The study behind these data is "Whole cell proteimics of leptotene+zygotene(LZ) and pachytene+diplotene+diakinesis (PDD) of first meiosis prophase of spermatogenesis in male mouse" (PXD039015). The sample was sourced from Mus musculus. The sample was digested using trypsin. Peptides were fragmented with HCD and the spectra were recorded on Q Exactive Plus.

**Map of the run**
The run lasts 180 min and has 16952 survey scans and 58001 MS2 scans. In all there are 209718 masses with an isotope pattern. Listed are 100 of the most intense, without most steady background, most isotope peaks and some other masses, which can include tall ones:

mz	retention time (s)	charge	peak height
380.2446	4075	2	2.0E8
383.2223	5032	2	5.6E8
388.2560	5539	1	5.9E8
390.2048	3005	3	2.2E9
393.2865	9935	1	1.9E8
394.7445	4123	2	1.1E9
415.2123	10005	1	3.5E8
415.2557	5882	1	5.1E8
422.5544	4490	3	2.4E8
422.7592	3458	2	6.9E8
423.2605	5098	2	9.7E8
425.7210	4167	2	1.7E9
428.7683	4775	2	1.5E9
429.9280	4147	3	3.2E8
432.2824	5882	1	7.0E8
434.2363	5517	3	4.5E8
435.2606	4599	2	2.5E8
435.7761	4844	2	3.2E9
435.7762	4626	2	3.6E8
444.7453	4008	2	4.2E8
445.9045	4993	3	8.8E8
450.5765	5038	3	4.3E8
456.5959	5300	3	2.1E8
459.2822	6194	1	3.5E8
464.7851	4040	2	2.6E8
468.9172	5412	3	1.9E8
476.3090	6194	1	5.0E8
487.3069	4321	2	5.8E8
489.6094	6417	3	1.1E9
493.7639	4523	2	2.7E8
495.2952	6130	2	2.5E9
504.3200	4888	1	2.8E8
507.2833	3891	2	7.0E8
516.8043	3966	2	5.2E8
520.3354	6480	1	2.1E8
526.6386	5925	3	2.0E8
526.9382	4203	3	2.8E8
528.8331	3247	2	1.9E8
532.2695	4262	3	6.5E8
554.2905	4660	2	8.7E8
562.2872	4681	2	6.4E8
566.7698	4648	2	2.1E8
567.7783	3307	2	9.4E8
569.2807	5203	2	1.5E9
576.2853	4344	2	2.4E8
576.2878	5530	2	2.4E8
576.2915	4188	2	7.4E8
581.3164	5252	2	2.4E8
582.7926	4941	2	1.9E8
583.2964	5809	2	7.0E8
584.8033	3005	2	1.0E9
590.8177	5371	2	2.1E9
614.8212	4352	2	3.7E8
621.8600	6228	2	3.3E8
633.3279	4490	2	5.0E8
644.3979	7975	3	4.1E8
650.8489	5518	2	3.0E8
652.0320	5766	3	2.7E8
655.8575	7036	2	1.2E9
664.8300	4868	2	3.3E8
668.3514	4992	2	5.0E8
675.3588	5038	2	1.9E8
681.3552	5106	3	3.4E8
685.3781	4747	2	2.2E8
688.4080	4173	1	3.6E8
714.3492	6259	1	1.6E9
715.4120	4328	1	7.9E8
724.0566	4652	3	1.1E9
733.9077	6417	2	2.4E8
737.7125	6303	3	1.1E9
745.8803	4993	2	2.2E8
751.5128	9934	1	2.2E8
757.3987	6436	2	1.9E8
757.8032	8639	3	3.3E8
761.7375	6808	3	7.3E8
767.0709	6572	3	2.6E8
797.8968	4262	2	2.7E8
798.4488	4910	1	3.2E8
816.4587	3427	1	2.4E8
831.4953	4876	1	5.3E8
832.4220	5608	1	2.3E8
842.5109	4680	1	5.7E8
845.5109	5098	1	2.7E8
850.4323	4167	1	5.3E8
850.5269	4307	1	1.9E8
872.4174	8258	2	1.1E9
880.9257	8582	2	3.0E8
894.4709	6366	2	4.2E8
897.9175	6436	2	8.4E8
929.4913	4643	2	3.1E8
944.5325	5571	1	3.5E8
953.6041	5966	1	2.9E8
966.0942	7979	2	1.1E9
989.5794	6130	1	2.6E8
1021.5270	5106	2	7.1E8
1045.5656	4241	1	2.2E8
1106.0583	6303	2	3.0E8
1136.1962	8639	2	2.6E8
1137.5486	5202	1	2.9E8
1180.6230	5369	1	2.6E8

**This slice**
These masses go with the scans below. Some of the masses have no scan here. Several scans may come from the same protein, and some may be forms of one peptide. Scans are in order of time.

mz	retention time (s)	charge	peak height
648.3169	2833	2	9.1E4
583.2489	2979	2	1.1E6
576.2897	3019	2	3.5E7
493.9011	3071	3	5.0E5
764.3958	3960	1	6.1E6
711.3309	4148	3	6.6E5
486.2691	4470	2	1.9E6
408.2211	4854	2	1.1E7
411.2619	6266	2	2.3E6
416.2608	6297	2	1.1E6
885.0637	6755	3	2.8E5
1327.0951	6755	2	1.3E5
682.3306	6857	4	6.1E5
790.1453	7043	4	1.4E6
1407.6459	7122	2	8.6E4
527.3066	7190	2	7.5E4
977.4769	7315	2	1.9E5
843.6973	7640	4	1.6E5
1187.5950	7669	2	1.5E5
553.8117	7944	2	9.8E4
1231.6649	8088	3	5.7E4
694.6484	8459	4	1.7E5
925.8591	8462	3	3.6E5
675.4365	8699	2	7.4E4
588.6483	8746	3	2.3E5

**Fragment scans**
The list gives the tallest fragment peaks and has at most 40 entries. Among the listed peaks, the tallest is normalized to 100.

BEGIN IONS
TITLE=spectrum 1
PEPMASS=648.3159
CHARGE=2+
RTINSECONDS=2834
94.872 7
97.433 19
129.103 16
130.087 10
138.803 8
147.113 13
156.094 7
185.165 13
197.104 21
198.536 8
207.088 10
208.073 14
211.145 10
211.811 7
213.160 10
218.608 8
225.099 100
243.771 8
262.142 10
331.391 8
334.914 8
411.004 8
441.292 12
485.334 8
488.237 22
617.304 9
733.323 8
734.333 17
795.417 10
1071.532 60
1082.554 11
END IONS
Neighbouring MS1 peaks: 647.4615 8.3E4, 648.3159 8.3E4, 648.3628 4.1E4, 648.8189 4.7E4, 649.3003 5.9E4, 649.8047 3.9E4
Leading candidate: SHPIQSSAPEDK [90%]
Matched peaks: y(1) (147.113) | y(2) (262.142) | y(4) (488.237) | y(10) (1071.532) | b(2) (225.099) | y(1)-H2O (129.103) | y(1)-NH3 (130.087) | b(2)-H2O (207.088) | a(2) (197.104) | int PI (211.145)

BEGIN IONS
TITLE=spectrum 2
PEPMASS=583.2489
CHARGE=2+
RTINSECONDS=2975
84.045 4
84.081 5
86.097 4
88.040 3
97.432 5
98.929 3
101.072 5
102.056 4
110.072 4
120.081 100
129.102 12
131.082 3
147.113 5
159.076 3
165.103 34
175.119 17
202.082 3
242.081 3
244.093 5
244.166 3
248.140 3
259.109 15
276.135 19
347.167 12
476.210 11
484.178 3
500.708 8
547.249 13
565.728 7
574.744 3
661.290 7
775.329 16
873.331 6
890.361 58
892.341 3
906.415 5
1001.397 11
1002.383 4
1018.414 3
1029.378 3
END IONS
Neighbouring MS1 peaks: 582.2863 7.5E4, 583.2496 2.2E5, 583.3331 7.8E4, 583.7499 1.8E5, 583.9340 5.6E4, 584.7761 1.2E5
Leading candidate: FQDNNAEGDR [99%]
Matched peaks: y(1) (175.119) | y(3) (347.167) | y(4) (476.210) | y(5) (547.249) | y(6) (661.290) | y(7) (775.329) | y(8) (890.361) | y(9) (1018.414) | b(2) (276.135) | y(8)-NH3 (873.331) | y(9)-NH3 (1001.397) | y(9)-H2O(2+) (500.708) | b(2)-NH3 (259.109) | a(2) (248.140) | int QD (244.093) | imm E-H2O (84.045) | imm D (88.040) | imm Q (101.072) | imm E (102.056) | imm F (120.081)

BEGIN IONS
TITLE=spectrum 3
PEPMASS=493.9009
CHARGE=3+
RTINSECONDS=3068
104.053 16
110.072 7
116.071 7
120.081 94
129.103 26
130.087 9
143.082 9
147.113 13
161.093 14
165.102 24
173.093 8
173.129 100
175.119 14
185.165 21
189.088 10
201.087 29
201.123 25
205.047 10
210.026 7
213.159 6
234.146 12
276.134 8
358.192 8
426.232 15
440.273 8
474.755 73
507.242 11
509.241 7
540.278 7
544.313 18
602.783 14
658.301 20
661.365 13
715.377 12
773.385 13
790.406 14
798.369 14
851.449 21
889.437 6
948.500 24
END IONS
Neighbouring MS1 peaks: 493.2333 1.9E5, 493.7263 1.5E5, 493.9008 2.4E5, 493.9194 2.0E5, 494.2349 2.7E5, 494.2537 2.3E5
Relative to scan 2, this peptide measures about 314.20 Da heavier. Recurring here: that scan's b(2). Moved by the same mass: scan 2's y(3) to 661.365 (y(6) here), y(4) to 790.406 (y(7) here).
Leading candidate: FQDNNAEGDRVSK [90%]
Matched peaks: y(1) (147.113) | y(2) (234.146) | y(6) (661.365) | y(7) (790.406) | y(11)(2+) (602.783) | b(2) (276.134) | y(1)-H2O (129.103) | y(1)-NH3 (130.087) | y(7)-NH3 (773.385) | y(12)-NH3(2+) (658.301) | imm F (120.081)

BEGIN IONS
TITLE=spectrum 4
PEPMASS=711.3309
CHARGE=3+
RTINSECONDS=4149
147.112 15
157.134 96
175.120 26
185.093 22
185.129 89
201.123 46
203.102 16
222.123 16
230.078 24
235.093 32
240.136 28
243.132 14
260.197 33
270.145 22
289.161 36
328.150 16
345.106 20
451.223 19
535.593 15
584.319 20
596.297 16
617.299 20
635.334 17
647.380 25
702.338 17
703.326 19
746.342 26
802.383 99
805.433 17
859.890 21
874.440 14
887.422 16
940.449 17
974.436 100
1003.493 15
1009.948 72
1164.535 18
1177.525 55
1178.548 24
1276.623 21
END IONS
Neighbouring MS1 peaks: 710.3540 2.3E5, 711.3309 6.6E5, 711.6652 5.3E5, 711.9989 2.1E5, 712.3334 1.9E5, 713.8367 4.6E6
Leading candidate: IAGGDDPTEVSSEKEAQENR [99%]
Matched peaks: y(1) (175.120) | y(2) (289.161) | y(5) (617.299) | y(6) (746.342) | y(7) (874.440) | y(8) (1003.493) | y(10) (1177.525) | y(11) (1276.623) | y(12)(2+) (703.326) | y(14)(2+) (802.383) | y(15)(2+) (859.890) | y(18)(2+) (974.436) | y(19)(2+) (1009.948) | b(2) (185.129) | a(2) (157.134) | int GGD (230.078) | int PTE (328.150) | int GGDD (345.106)

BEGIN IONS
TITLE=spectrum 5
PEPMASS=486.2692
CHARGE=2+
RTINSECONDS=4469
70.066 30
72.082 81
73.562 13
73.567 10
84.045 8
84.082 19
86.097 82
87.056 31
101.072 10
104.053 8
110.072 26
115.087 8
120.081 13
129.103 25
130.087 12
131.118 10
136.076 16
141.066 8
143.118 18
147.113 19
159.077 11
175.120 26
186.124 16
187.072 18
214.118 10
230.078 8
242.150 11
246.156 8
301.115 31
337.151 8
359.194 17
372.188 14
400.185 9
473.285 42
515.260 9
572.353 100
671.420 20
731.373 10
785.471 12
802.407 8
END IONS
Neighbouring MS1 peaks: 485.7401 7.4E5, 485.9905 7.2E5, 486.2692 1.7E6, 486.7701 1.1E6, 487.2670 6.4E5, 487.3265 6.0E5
Leading candidate: ADNVVNIAR [99%]
Matched peaks: y(1) (175.120) | y(2) (246.156) | y(4) (473.285) | y(5) (572.353) | y(6) (671.420) | y(7) (785.471) | b(2) (187.072) | b(3) (301.115) | b(4) (400.185) | a(2) (159.077) | a(4) (372.188) | int NV-CO (186.124) | int NV (214.118) | int DN (230.078) | imm V (72.082) | imm L/I (86.097) | imm N (87.056)

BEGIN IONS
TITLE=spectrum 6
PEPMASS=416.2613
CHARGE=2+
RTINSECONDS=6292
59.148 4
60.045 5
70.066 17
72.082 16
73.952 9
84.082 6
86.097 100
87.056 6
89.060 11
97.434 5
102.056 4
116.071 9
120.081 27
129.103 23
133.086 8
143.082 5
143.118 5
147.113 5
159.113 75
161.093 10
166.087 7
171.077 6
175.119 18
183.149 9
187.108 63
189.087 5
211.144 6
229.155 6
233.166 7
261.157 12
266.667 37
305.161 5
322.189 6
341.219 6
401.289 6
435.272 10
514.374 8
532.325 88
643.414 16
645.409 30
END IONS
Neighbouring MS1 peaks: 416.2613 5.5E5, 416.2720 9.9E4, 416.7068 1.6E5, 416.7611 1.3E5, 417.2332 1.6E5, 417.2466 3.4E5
Leading candidate: SVLPIFR [99%]
Matched peaks: y(1) (175.119) | y(2) (322.189) | y(3) (435.272) | y(4) (532.325) | y(4)(2+) (266.667) | y(5) (645.409) | b(2) (187.108) | y(2)-NH3 (305.161) | a(1) (60.045) | a(2) (159.113) | int LP-CO (183.149) | int LP (211.144) | imm P (70.066) | imm V (72.082) | imm L/I (86.097) | imm F (120.081)

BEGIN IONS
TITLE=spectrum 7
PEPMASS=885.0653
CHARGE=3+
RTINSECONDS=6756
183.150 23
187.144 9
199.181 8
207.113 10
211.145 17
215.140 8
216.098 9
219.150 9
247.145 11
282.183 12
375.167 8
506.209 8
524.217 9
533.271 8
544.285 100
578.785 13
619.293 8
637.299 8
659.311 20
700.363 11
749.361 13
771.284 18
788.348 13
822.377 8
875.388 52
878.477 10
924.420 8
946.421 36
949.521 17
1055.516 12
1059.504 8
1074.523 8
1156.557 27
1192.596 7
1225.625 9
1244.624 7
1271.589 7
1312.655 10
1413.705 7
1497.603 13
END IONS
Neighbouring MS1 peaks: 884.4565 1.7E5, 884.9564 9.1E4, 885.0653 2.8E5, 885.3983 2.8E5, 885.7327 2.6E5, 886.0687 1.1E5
Leading candidate: SFTGMLGGASSGAEEDPLASEDPSNAR [90%]
Matched peaks: y(5) (544.285) | y(6) (659.311) | y(7) (788.348) | y(8) (875.388) | y(9) (946.421) | y(10) (1059.504) | y(11) (1156.557) | y(11)(2+) (578.785) | y(12) (1271.589) | b(5) (524.217) | b(6) (637.299) | b(9) (822.377) | b(16) (1497.603) | b(4)-H2O (375.167) | b(5)-H2O (506.209) | b(6)-H2O (619.293) | a(2) (207.113) | int PL-CO (183.150) | int PL (211.145) | int GAS (216.098) | int PLA (282.183)

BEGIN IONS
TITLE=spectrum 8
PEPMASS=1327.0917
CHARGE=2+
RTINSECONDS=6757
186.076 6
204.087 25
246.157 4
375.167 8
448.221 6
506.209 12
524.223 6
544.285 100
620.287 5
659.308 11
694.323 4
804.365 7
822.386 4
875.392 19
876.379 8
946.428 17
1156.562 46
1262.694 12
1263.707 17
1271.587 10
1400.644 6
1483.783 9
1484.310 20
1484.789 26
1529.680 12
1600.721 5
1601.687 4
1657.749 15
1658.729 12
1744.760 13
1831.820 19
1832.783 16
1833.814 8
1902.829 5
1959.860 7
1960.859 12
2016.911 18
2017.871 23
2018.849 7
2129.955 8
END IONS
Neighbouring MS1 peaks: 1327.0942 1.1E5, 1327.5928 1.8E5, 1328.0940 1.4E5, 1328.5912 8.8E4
The same neutral mass as scan 7, at another charge and at about the same time. The peaks in common include scan 7's b(5), b(9), y(5), y(6), y(8), y(9), y(11) and y(12).
Leading candidate: SFTGMLGGASSGAEEDPLASEDPSNAR [99%]
Matched peaks: y(2) (246.157) | y(5) (544.285) | y(6) (659.308) | y(8) (875.392) | y(9) (946.428) | y(11) (1156.562) | y(12) (1271.587) | y(13) (1400.644) | y(14) (1529.680) | y(15) (1600.721) | y(16) (1657.749) | y(17) (1744.760) | y(18) (1831.820) | y(19) (1902.829) | y(20) (1959.860) | y(21) (2016.911) | y(22) (2129.955) | b(5) (524.223) | b(7) (694.323) | b(9) (822.386) | b(4)-H2O (375.167) | b(5)-H2O (506.209) | b(9)-H2O (804.365) | y(20) iso1 (1960.859)

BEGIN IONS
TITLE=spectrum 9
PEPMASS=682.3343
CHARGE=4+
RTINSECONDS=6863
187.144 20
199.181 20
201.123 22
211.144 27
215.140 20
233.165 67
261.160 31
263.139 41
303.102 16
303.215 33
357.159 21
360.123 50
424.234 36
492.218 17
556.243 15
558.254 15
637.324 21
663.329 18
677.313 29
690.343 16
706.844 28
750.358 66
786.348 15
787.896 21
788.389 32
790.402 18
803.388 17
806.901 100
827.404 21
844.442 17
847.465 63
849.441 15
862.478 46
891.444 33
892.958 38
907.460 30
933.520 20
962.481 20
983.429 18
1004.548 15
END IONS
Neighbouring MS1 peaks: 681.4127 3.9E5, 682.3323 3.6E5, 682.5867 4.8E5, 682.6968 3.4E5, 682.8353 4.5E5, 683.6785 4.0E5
Leading candidate: ALGSNDPMQSILSSLEQQHEEEKR [90%]
Matched peaks: y(2) (303.215) | y(5) (690.343) | y(6) (827.404) | y(10)(2+) (663.329) | y(11)(2+) (706.844) | y(12)(2+) (750.358) | y(13)(2+) (806.901) | b(6) (558.254) | b(8) (786.348) | y(16)-NH3(2+) (962.481) | b(10)-H2O (983.429) | int PMQ (357.159)

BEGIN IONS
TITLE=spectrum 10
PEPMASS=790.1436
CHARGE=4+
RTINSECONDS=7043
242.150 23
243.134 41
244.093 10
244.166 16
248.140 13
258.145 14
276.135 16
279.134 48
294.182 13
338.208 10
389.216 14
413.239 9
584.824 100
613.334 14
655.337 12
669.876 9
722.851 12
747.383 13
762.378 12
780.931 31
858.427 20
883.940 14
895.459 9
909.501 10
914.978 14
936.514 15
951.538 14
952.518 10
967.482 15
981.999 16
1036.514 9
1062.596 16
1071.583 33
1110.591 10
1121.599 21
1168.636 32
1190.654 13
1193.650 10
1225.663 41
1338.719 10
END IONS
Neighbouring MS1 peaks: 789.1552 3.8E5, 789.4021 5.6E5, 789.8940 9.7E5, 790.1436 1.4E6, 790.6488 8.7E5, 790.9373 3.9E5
Leading candidate: SGLSQVN(+0.98)QHDIDQLQSDAVNAFGESLQKK [20%]; SGLSQVNQHDIDQLQSDAVNAFGESLQKK as its M+1 isotope [10%]; SGLSQVNQHDIDQLQ(+0.98)SDAVNAFGESLQKK [10%]; SGLSQVNQHDIDQ(+0.98)LQSDAVNAFGESLQKK [5%]; something unlisted [55%]
Matched peaks (best match): y(8) (936.514) | y(10) (1121.599) | y(14)(2+) (747.383) | y(26)(3+) (967.482) | b(3) (258.145)

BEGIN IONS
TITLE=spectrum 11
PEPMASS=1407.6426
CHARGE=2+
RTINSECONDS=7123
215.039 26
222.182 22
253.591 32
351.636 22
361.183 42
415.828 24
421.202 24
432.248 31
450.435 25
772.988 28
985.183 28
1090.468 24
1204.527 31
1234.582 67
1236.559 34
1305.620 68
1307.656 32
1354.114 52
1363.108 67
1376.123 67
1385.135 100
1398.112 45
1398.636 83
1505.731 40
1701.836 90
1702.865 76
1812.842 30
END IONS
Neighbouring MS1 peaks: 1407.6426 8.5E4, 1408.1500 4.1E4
Leading candidate: YDFWDQQEPVTVAPEVDTSSSPTSK as its M+1 isotope [30%]; YDFWDQQ(+0.98)EPVTVAPEVDTSSSPTSK [15%]; YDFWDQ(+0.98)QEPVTVAPEVDTSSSPTSK [15%]; something unlisted [40%]
Either deamidation, or the instrument picked a heavier isotope.
Matched peaks (best match): y(4) (432.248) | y(12) (1234.582) | y(13) (1305.620) | y(15) (1505.731) | y(17) (1701.836) | precursor-H2O(2+) (1398.112) | precursor-NH3(2+) (1398.636)

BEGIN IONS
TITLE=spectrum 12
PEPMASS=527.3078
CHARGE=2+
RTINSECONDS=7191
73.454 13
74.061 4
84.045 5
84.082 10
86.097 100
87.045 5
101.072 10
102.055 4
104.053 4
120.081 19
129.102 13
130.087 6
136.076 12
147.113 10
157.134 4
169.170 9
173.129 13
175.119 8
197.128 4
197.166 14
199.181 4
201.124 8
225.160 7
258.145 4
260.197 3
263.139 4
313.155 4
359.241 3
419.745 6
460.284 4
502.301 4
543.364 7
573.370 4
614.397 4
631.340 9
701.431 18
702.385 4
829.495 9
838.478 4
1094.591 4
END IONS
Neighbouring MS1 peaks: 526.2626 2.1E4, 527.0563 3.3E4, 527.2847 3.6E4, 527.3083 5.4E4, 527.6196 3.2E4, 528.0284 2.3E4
Leading candidate: (-17.03)-QLQQLTALR [99%]
Matched peaks: y(1) (175.119) | y(3) (359.241) | y(4) (460.284) | y(5) (573.370) | y(6) (701.431) | y(7) (829.495) | a(1) (84.045) | a(2) (197.128) | imm T (74.061) | imm L/I (86.097) | imm Q (101.072)

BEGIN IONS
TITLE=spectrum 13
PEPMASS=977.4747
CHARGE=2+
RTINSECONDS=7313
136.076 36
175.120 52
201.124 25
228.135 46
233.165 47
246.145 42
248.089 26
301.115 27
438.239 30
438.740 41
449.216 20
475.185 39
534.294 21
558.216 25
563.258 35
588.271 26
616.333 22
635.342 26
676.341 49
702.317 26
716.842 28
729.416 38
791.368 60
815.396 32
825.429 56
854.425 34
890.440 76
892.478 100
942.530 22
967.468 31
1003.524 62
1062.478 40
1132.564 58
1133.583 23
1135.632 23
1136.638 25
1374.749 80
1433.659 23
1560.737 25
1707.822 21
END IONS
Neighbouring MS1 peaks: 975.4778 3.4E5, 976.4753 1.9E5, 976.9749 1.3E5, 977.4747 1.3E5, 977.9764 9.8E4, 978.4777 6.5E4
Leading candidate: GVTTKELYPDFDLNLND [90%]
Matched peaks: y(2) (248.089) | y(9) (1062.478) | b(6) (616.333) | b(7) (729.416) | b(8) (892.478) | int PDFD (475.185) | int KELY (534.294) | int PDFDL (588.271) | int PDFDLN (702.317) | imm Y (136.076)

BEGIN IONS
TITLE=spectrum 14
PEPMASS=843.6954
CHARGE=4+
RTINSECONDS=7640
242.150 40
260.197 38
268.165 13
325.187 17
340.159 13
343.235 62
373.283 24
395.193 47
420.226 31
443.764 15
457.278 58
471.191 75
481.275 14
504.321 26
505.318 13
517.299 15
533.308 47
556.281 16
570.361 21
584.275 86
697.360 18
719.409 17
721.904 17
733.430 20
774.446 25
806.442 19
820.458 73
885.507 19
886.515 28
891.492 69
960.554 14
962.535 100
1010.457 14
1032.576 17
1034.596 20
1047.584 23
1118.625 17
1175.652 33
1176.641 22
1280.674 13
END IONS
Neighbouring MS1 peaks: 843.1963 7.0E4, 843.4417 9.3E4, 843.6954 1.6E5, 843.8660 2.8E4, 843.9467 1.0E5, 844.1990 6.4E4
Leading candidate: GIAPGPPALSVSPQNNQSPDPGLGGVAASYLNPVK as its M+2 isotope [75%]; GIAPGPPALSVSPQNN(+0.98)QSPDPGLGGVAASYLNPVK as its M+1 isotope [5%]; GIAPGPPALSVSPQN(+0.98)NQSPDPGLGGVAASYLNPVK as its M+1 isotope [5%]; something unlisted [15%]
Either deamidation, or the instrument picked a heavier isotope.
Matched peaks (best match): y(3) (343.235) | y(4) (457.278) | y(5) (570.361) | y(6) (733.430) | y(7) (820.458) | y(8) (891.492) | y(9) (962.535) | y(11) (1118.625) | y(12) (1175.652) | y(15)(2+) (721.904) | b(3) (242.150) | b(9) (774.446) | b(11) (960.554) | b(12) (1047.584) | int PGL (268.165) | int LNP (325.187) | int PGPPA (420.226) | int PGLGGV (481.275) | int PGPPAL (533.308)

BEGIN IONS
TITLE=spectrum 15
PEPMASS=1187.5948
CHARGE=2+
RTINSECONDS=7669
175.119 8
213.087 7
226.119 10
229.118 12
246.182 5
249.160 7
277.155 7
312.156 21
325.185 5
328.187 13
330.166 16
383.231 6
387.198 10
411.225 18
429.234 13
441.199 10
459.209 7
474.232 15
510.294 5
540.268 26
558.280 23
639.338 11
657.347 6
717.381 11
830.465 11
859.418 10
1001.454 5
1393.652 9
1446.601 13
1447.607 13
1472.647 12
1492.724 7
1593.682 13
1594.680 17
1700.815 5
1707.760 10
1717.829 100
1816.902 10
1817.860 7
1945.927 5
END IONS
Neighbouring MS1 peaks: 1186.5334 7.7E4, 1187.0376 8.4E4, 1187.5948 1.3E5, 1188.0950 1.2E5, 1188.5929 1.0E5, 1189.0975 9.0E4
Leading candidate: ETVVEVPQVTW(+31.99)EDIGGLEDVK [35%]; something unlisted [65%]
Matched peaks: y(2) (246.182) | y(7) (717.381) | y(8) (830.465) | y(12) (1393.652) | y(13) (1492.724) | y(15) (1717.829) | y(15)(2+) (859.418) | y(16) (1816.902) | y(17) (1945.927) | b(3) (330.166) | b(4) (429.234) | b(5) (558.280) | b(6) (657.347) | y(15)-NH3 (1700.815) | b(2)-H2O (213.087) | b(3)-H2O (312.156) | b(4)-H2O (411.225) | b(5)-H2O (540.268) | b(6)-H2O (639.338) | int PQ (226.119) | int VE (229.118) | int VVE (328.187)

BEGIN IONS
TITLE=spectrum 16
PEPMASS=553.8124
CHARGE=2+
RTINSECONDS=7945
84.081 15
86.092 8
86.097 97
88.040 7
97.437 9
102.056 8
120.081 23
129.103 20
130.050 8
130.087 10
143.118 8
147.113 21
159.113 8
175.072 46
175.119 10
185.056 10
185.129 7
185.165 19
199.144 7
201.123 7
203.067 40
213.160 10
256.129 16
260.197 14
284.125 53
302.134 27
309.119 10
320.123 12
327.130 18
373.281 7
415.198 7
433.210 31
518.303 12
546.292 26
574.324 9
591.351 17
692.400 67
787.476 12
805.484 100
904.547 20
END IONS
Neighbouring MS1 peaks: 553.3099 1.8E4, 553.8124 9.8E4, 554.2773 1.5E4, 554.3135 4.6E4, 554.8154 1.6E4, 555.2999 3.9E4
Leading candidate: DSVLTW(+31.99)LLK [90%]
Matched peaks: y(1) (147.113) | y(2) (260.197) | y(3) (373.281) | y(4) (591.351) | y(5) (692.400) | y(6) (805.484) | y(7) (904.547) | b(2) (203.067) | b(3) (302.134) | y(1)-H2O (129.103) | y(1)-NH3 (130.087) | y(4)-NH3 (574.324) | y(6)-H2O (787.476) | b(2)-H2O (185.056) | b(3)-H2O (284.125) | a(1) (88.040) | a(2) (175.072) | int VL-CO (185.165) | int VL (213.160) | int TW(+31.99) (320.123) | int LTW(+31.99)-H2O (415.198) | int LTW(+31.99) (433.210) | int LTW(+31.99)L (546.292) | imm K-NH3 (84.081) | imm L/I (86.097)

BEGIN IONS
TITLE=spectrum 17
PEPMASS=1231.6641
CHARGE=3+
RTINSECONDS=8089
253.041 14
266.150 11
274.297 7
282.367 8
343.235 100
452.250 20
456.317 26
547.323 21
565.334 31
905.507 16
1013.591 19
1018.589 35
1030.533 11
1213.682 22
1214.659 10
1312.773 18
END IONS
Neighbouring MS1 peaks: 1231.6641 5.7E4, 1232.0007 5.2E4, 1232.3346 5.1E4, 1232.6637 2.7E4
Leading candidate: LPPASVPATALPSTLQFSQQSQMVEASTQLQIPVK [60%]; something unlisted [40%]
Matched peaks: y(3) (343.235) | y(4) (456.317) | y(9) (1013.591) | y(11) (1213.682) | b(6) (565.334) | b(10) (905.507) | b(11) (1018.589) | b(6)-H2O (547.323) | int PPA (266.150) | int PPASV (452.250)

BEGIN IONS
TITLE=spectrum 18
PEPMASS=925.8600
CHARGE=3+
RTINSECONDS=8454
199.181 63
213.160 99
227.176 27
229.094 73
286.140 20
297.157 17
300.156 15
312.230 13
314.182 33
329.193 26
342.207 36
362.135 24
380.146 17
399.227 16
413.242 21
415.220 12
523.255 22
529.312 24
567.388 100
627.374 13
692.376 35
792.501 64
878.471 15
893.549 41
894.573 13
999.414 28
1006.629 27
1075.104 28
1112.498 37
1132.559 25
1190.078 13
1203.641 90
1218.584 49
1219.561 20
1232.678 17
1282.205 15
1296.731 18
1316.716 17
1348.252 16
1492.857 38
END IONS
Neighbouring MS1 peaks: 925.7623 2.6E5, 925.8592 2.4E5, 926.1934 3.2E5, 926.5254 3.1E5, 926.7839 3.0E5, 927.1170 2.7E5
Leading candidate: VLVDSLVDDDRTLQSLLTPQPPLLK [90%]
Matched peaks: y(5) (567.388) | y(7) (792.501) | y(8) (893.549) | y(9) (1006.629) | y(19)(2+) (1075.104) | y(22)(2+) (1232.678) | y(23)(2+) (1282.205) | b(2) (213.160) | b(3) (312.230) | b(6) (627.374) | int LVDS (415.220)

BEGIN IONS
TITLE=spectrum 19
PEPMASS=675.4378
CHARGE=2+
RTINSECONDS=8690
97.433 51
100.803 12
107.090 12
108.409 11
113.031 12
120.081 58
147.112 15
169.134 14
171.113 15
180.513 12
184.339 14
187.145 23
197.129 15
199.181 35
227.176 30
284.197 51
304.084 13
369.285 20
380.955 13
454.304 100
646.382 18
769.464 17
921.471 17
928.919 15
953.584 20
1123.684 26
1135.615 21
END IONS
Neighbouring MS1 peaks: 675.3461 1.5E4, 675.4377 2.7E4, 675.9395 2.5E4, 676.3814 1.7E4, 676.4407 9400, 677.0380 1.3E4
Leading candidate: ILGLLAAMLPPIK [99%]
Matched peaks: y(1) (147.112) | y(4) (454.304) | y(7) (769.464) | y(9) (953.584) | y(11) (1123.684) | b(2) (227.176) | b(3) (284.197) | a(2) (199.181) | int LG (171.113)

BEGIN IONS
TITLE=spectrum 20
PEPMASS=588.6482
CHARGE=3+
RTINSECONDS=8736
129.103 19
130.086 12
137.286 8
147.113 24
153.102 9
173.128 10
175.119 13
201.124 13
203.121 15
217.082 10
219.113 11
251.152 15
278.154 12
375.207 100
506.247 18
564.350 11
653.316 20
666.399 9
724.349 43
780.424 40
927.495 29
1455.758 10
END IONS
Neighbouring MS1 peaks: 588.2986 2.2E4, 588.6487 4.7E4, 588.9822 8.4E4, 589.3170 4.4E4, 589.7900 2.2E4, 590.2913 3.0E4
Leading candidate: IHSLITDFLAFMPMK [99%]
Matched peaks: y(1) (147.113) | y(2) (278.154) | y(3) (375.207) | y(4) (506.247) | y(5) (653.316) | y(6) (724.349) | b(2) (251.152) | b(5) (564.350) | b(7) (780.424) | b(8) (927.495) | y(1)-H2O (129.103) | y(1)-NH3 (130.086) | int SL-CO (173.128) | int SL (201.124) | int TD (217.082) | int AF (219.113)

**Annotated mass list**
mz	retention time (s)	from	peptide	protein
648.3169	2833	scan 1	SHPIQSSAPEDK	Rad9b
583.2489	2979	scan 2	FQDNNAEGDR	Nup205
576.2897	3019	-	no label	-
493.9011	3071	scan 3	FQDNNAEGDRVSK	Nup205
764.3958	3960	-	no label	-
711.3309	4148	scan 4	IAGGDDPTEVSSEKEAQENR	Kif13b
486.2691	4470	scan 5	ADNVVNIAR	Nup205
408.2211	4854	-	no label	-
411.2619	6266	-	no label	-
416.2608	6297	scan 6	SVLPIFR	Rad9b
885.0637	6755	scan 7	SFTGMLGGASSGAEEDPLASEDPSNAR	Kif13b
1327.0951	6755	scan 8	SFTGMLGGASSGAEEDPLASEDPSNAR	Kif13b
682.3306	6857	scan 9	ALGSNDPMQSILSSLEQQHEEEKR	Kif13b
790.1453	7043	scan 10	SGLSQVN(+0.98)QHDIDQLQSDAVNAFGESLQKK (only a guess)	Nup205, if the peptide is right
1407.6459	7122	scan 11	YDFWDQQEPVTVAPEVDTSSSPTSK as its M+1 isotope (only a guess)	Kif13b, if the peptide is right
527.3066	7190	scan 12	(-17.03)-QLQQLTALR	Ep400
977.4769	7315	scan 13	GVTTKELYPDFDLNLND	Swi5 (or a close relative)
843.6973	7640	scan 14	GIAPGPPALSVSPQNNQSPDPGLGGVAASYLNPVK as its M+2 isotope (uncertain)	Kif13b
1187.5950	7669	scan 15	ETVVEVPQVTW(+31.99)EDIGGLEDVK (only a guess)	Vcp, if the peptide is right
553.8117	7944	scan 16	DSVLTW(+31.99)LLK	Kif13b (or a close relative)
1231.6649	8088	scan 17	LPPASVPATALPSTLQFSQQSQMVEASTQLQIPVK (uncertain)	Ep400, if the peptide is right
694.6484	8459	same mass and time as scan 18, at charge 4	VLVDSLVDDDRTLQSLLTPQPPLLK	Nup205
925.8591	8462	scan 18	VLVDSLVDDDRTLQSLLTPQPPLLK	Nup205
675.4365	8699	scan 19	ILGLLAAMLPPIK	Zzef1
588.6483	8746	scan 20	IHSLITDFLAFMPMK	Nup205

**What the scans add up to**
- Scans 1 and 6: 2 peptides of Cell cycle checkpoint control protein RAD9B (Rad9b, Q6WBX7). These scans cover residues 87-93 and 292-303 of its 403 residues.
- Scans 2, 3, 5, 18 and 20: 5 peptides of MKIAA0225 protein (Nup205, Q6ZQG1). These scans cover residues 451-465, 952-960, 1583-1607 and 1792-1804 of its 2067 residues. Scan 10 may belong here too.
- Scans 4, 7, 8, 9, 14 and 16: 5 peptides of Kinesin family member 13B (Kif13b, A0A286YCV9). These scans cover residues 307-315, 600-623, 848-867, 1421-1455 and 1672-1698 of its 1847 residues. 1 of the peptides could also come from a close relative. Scan 11 may belong here too.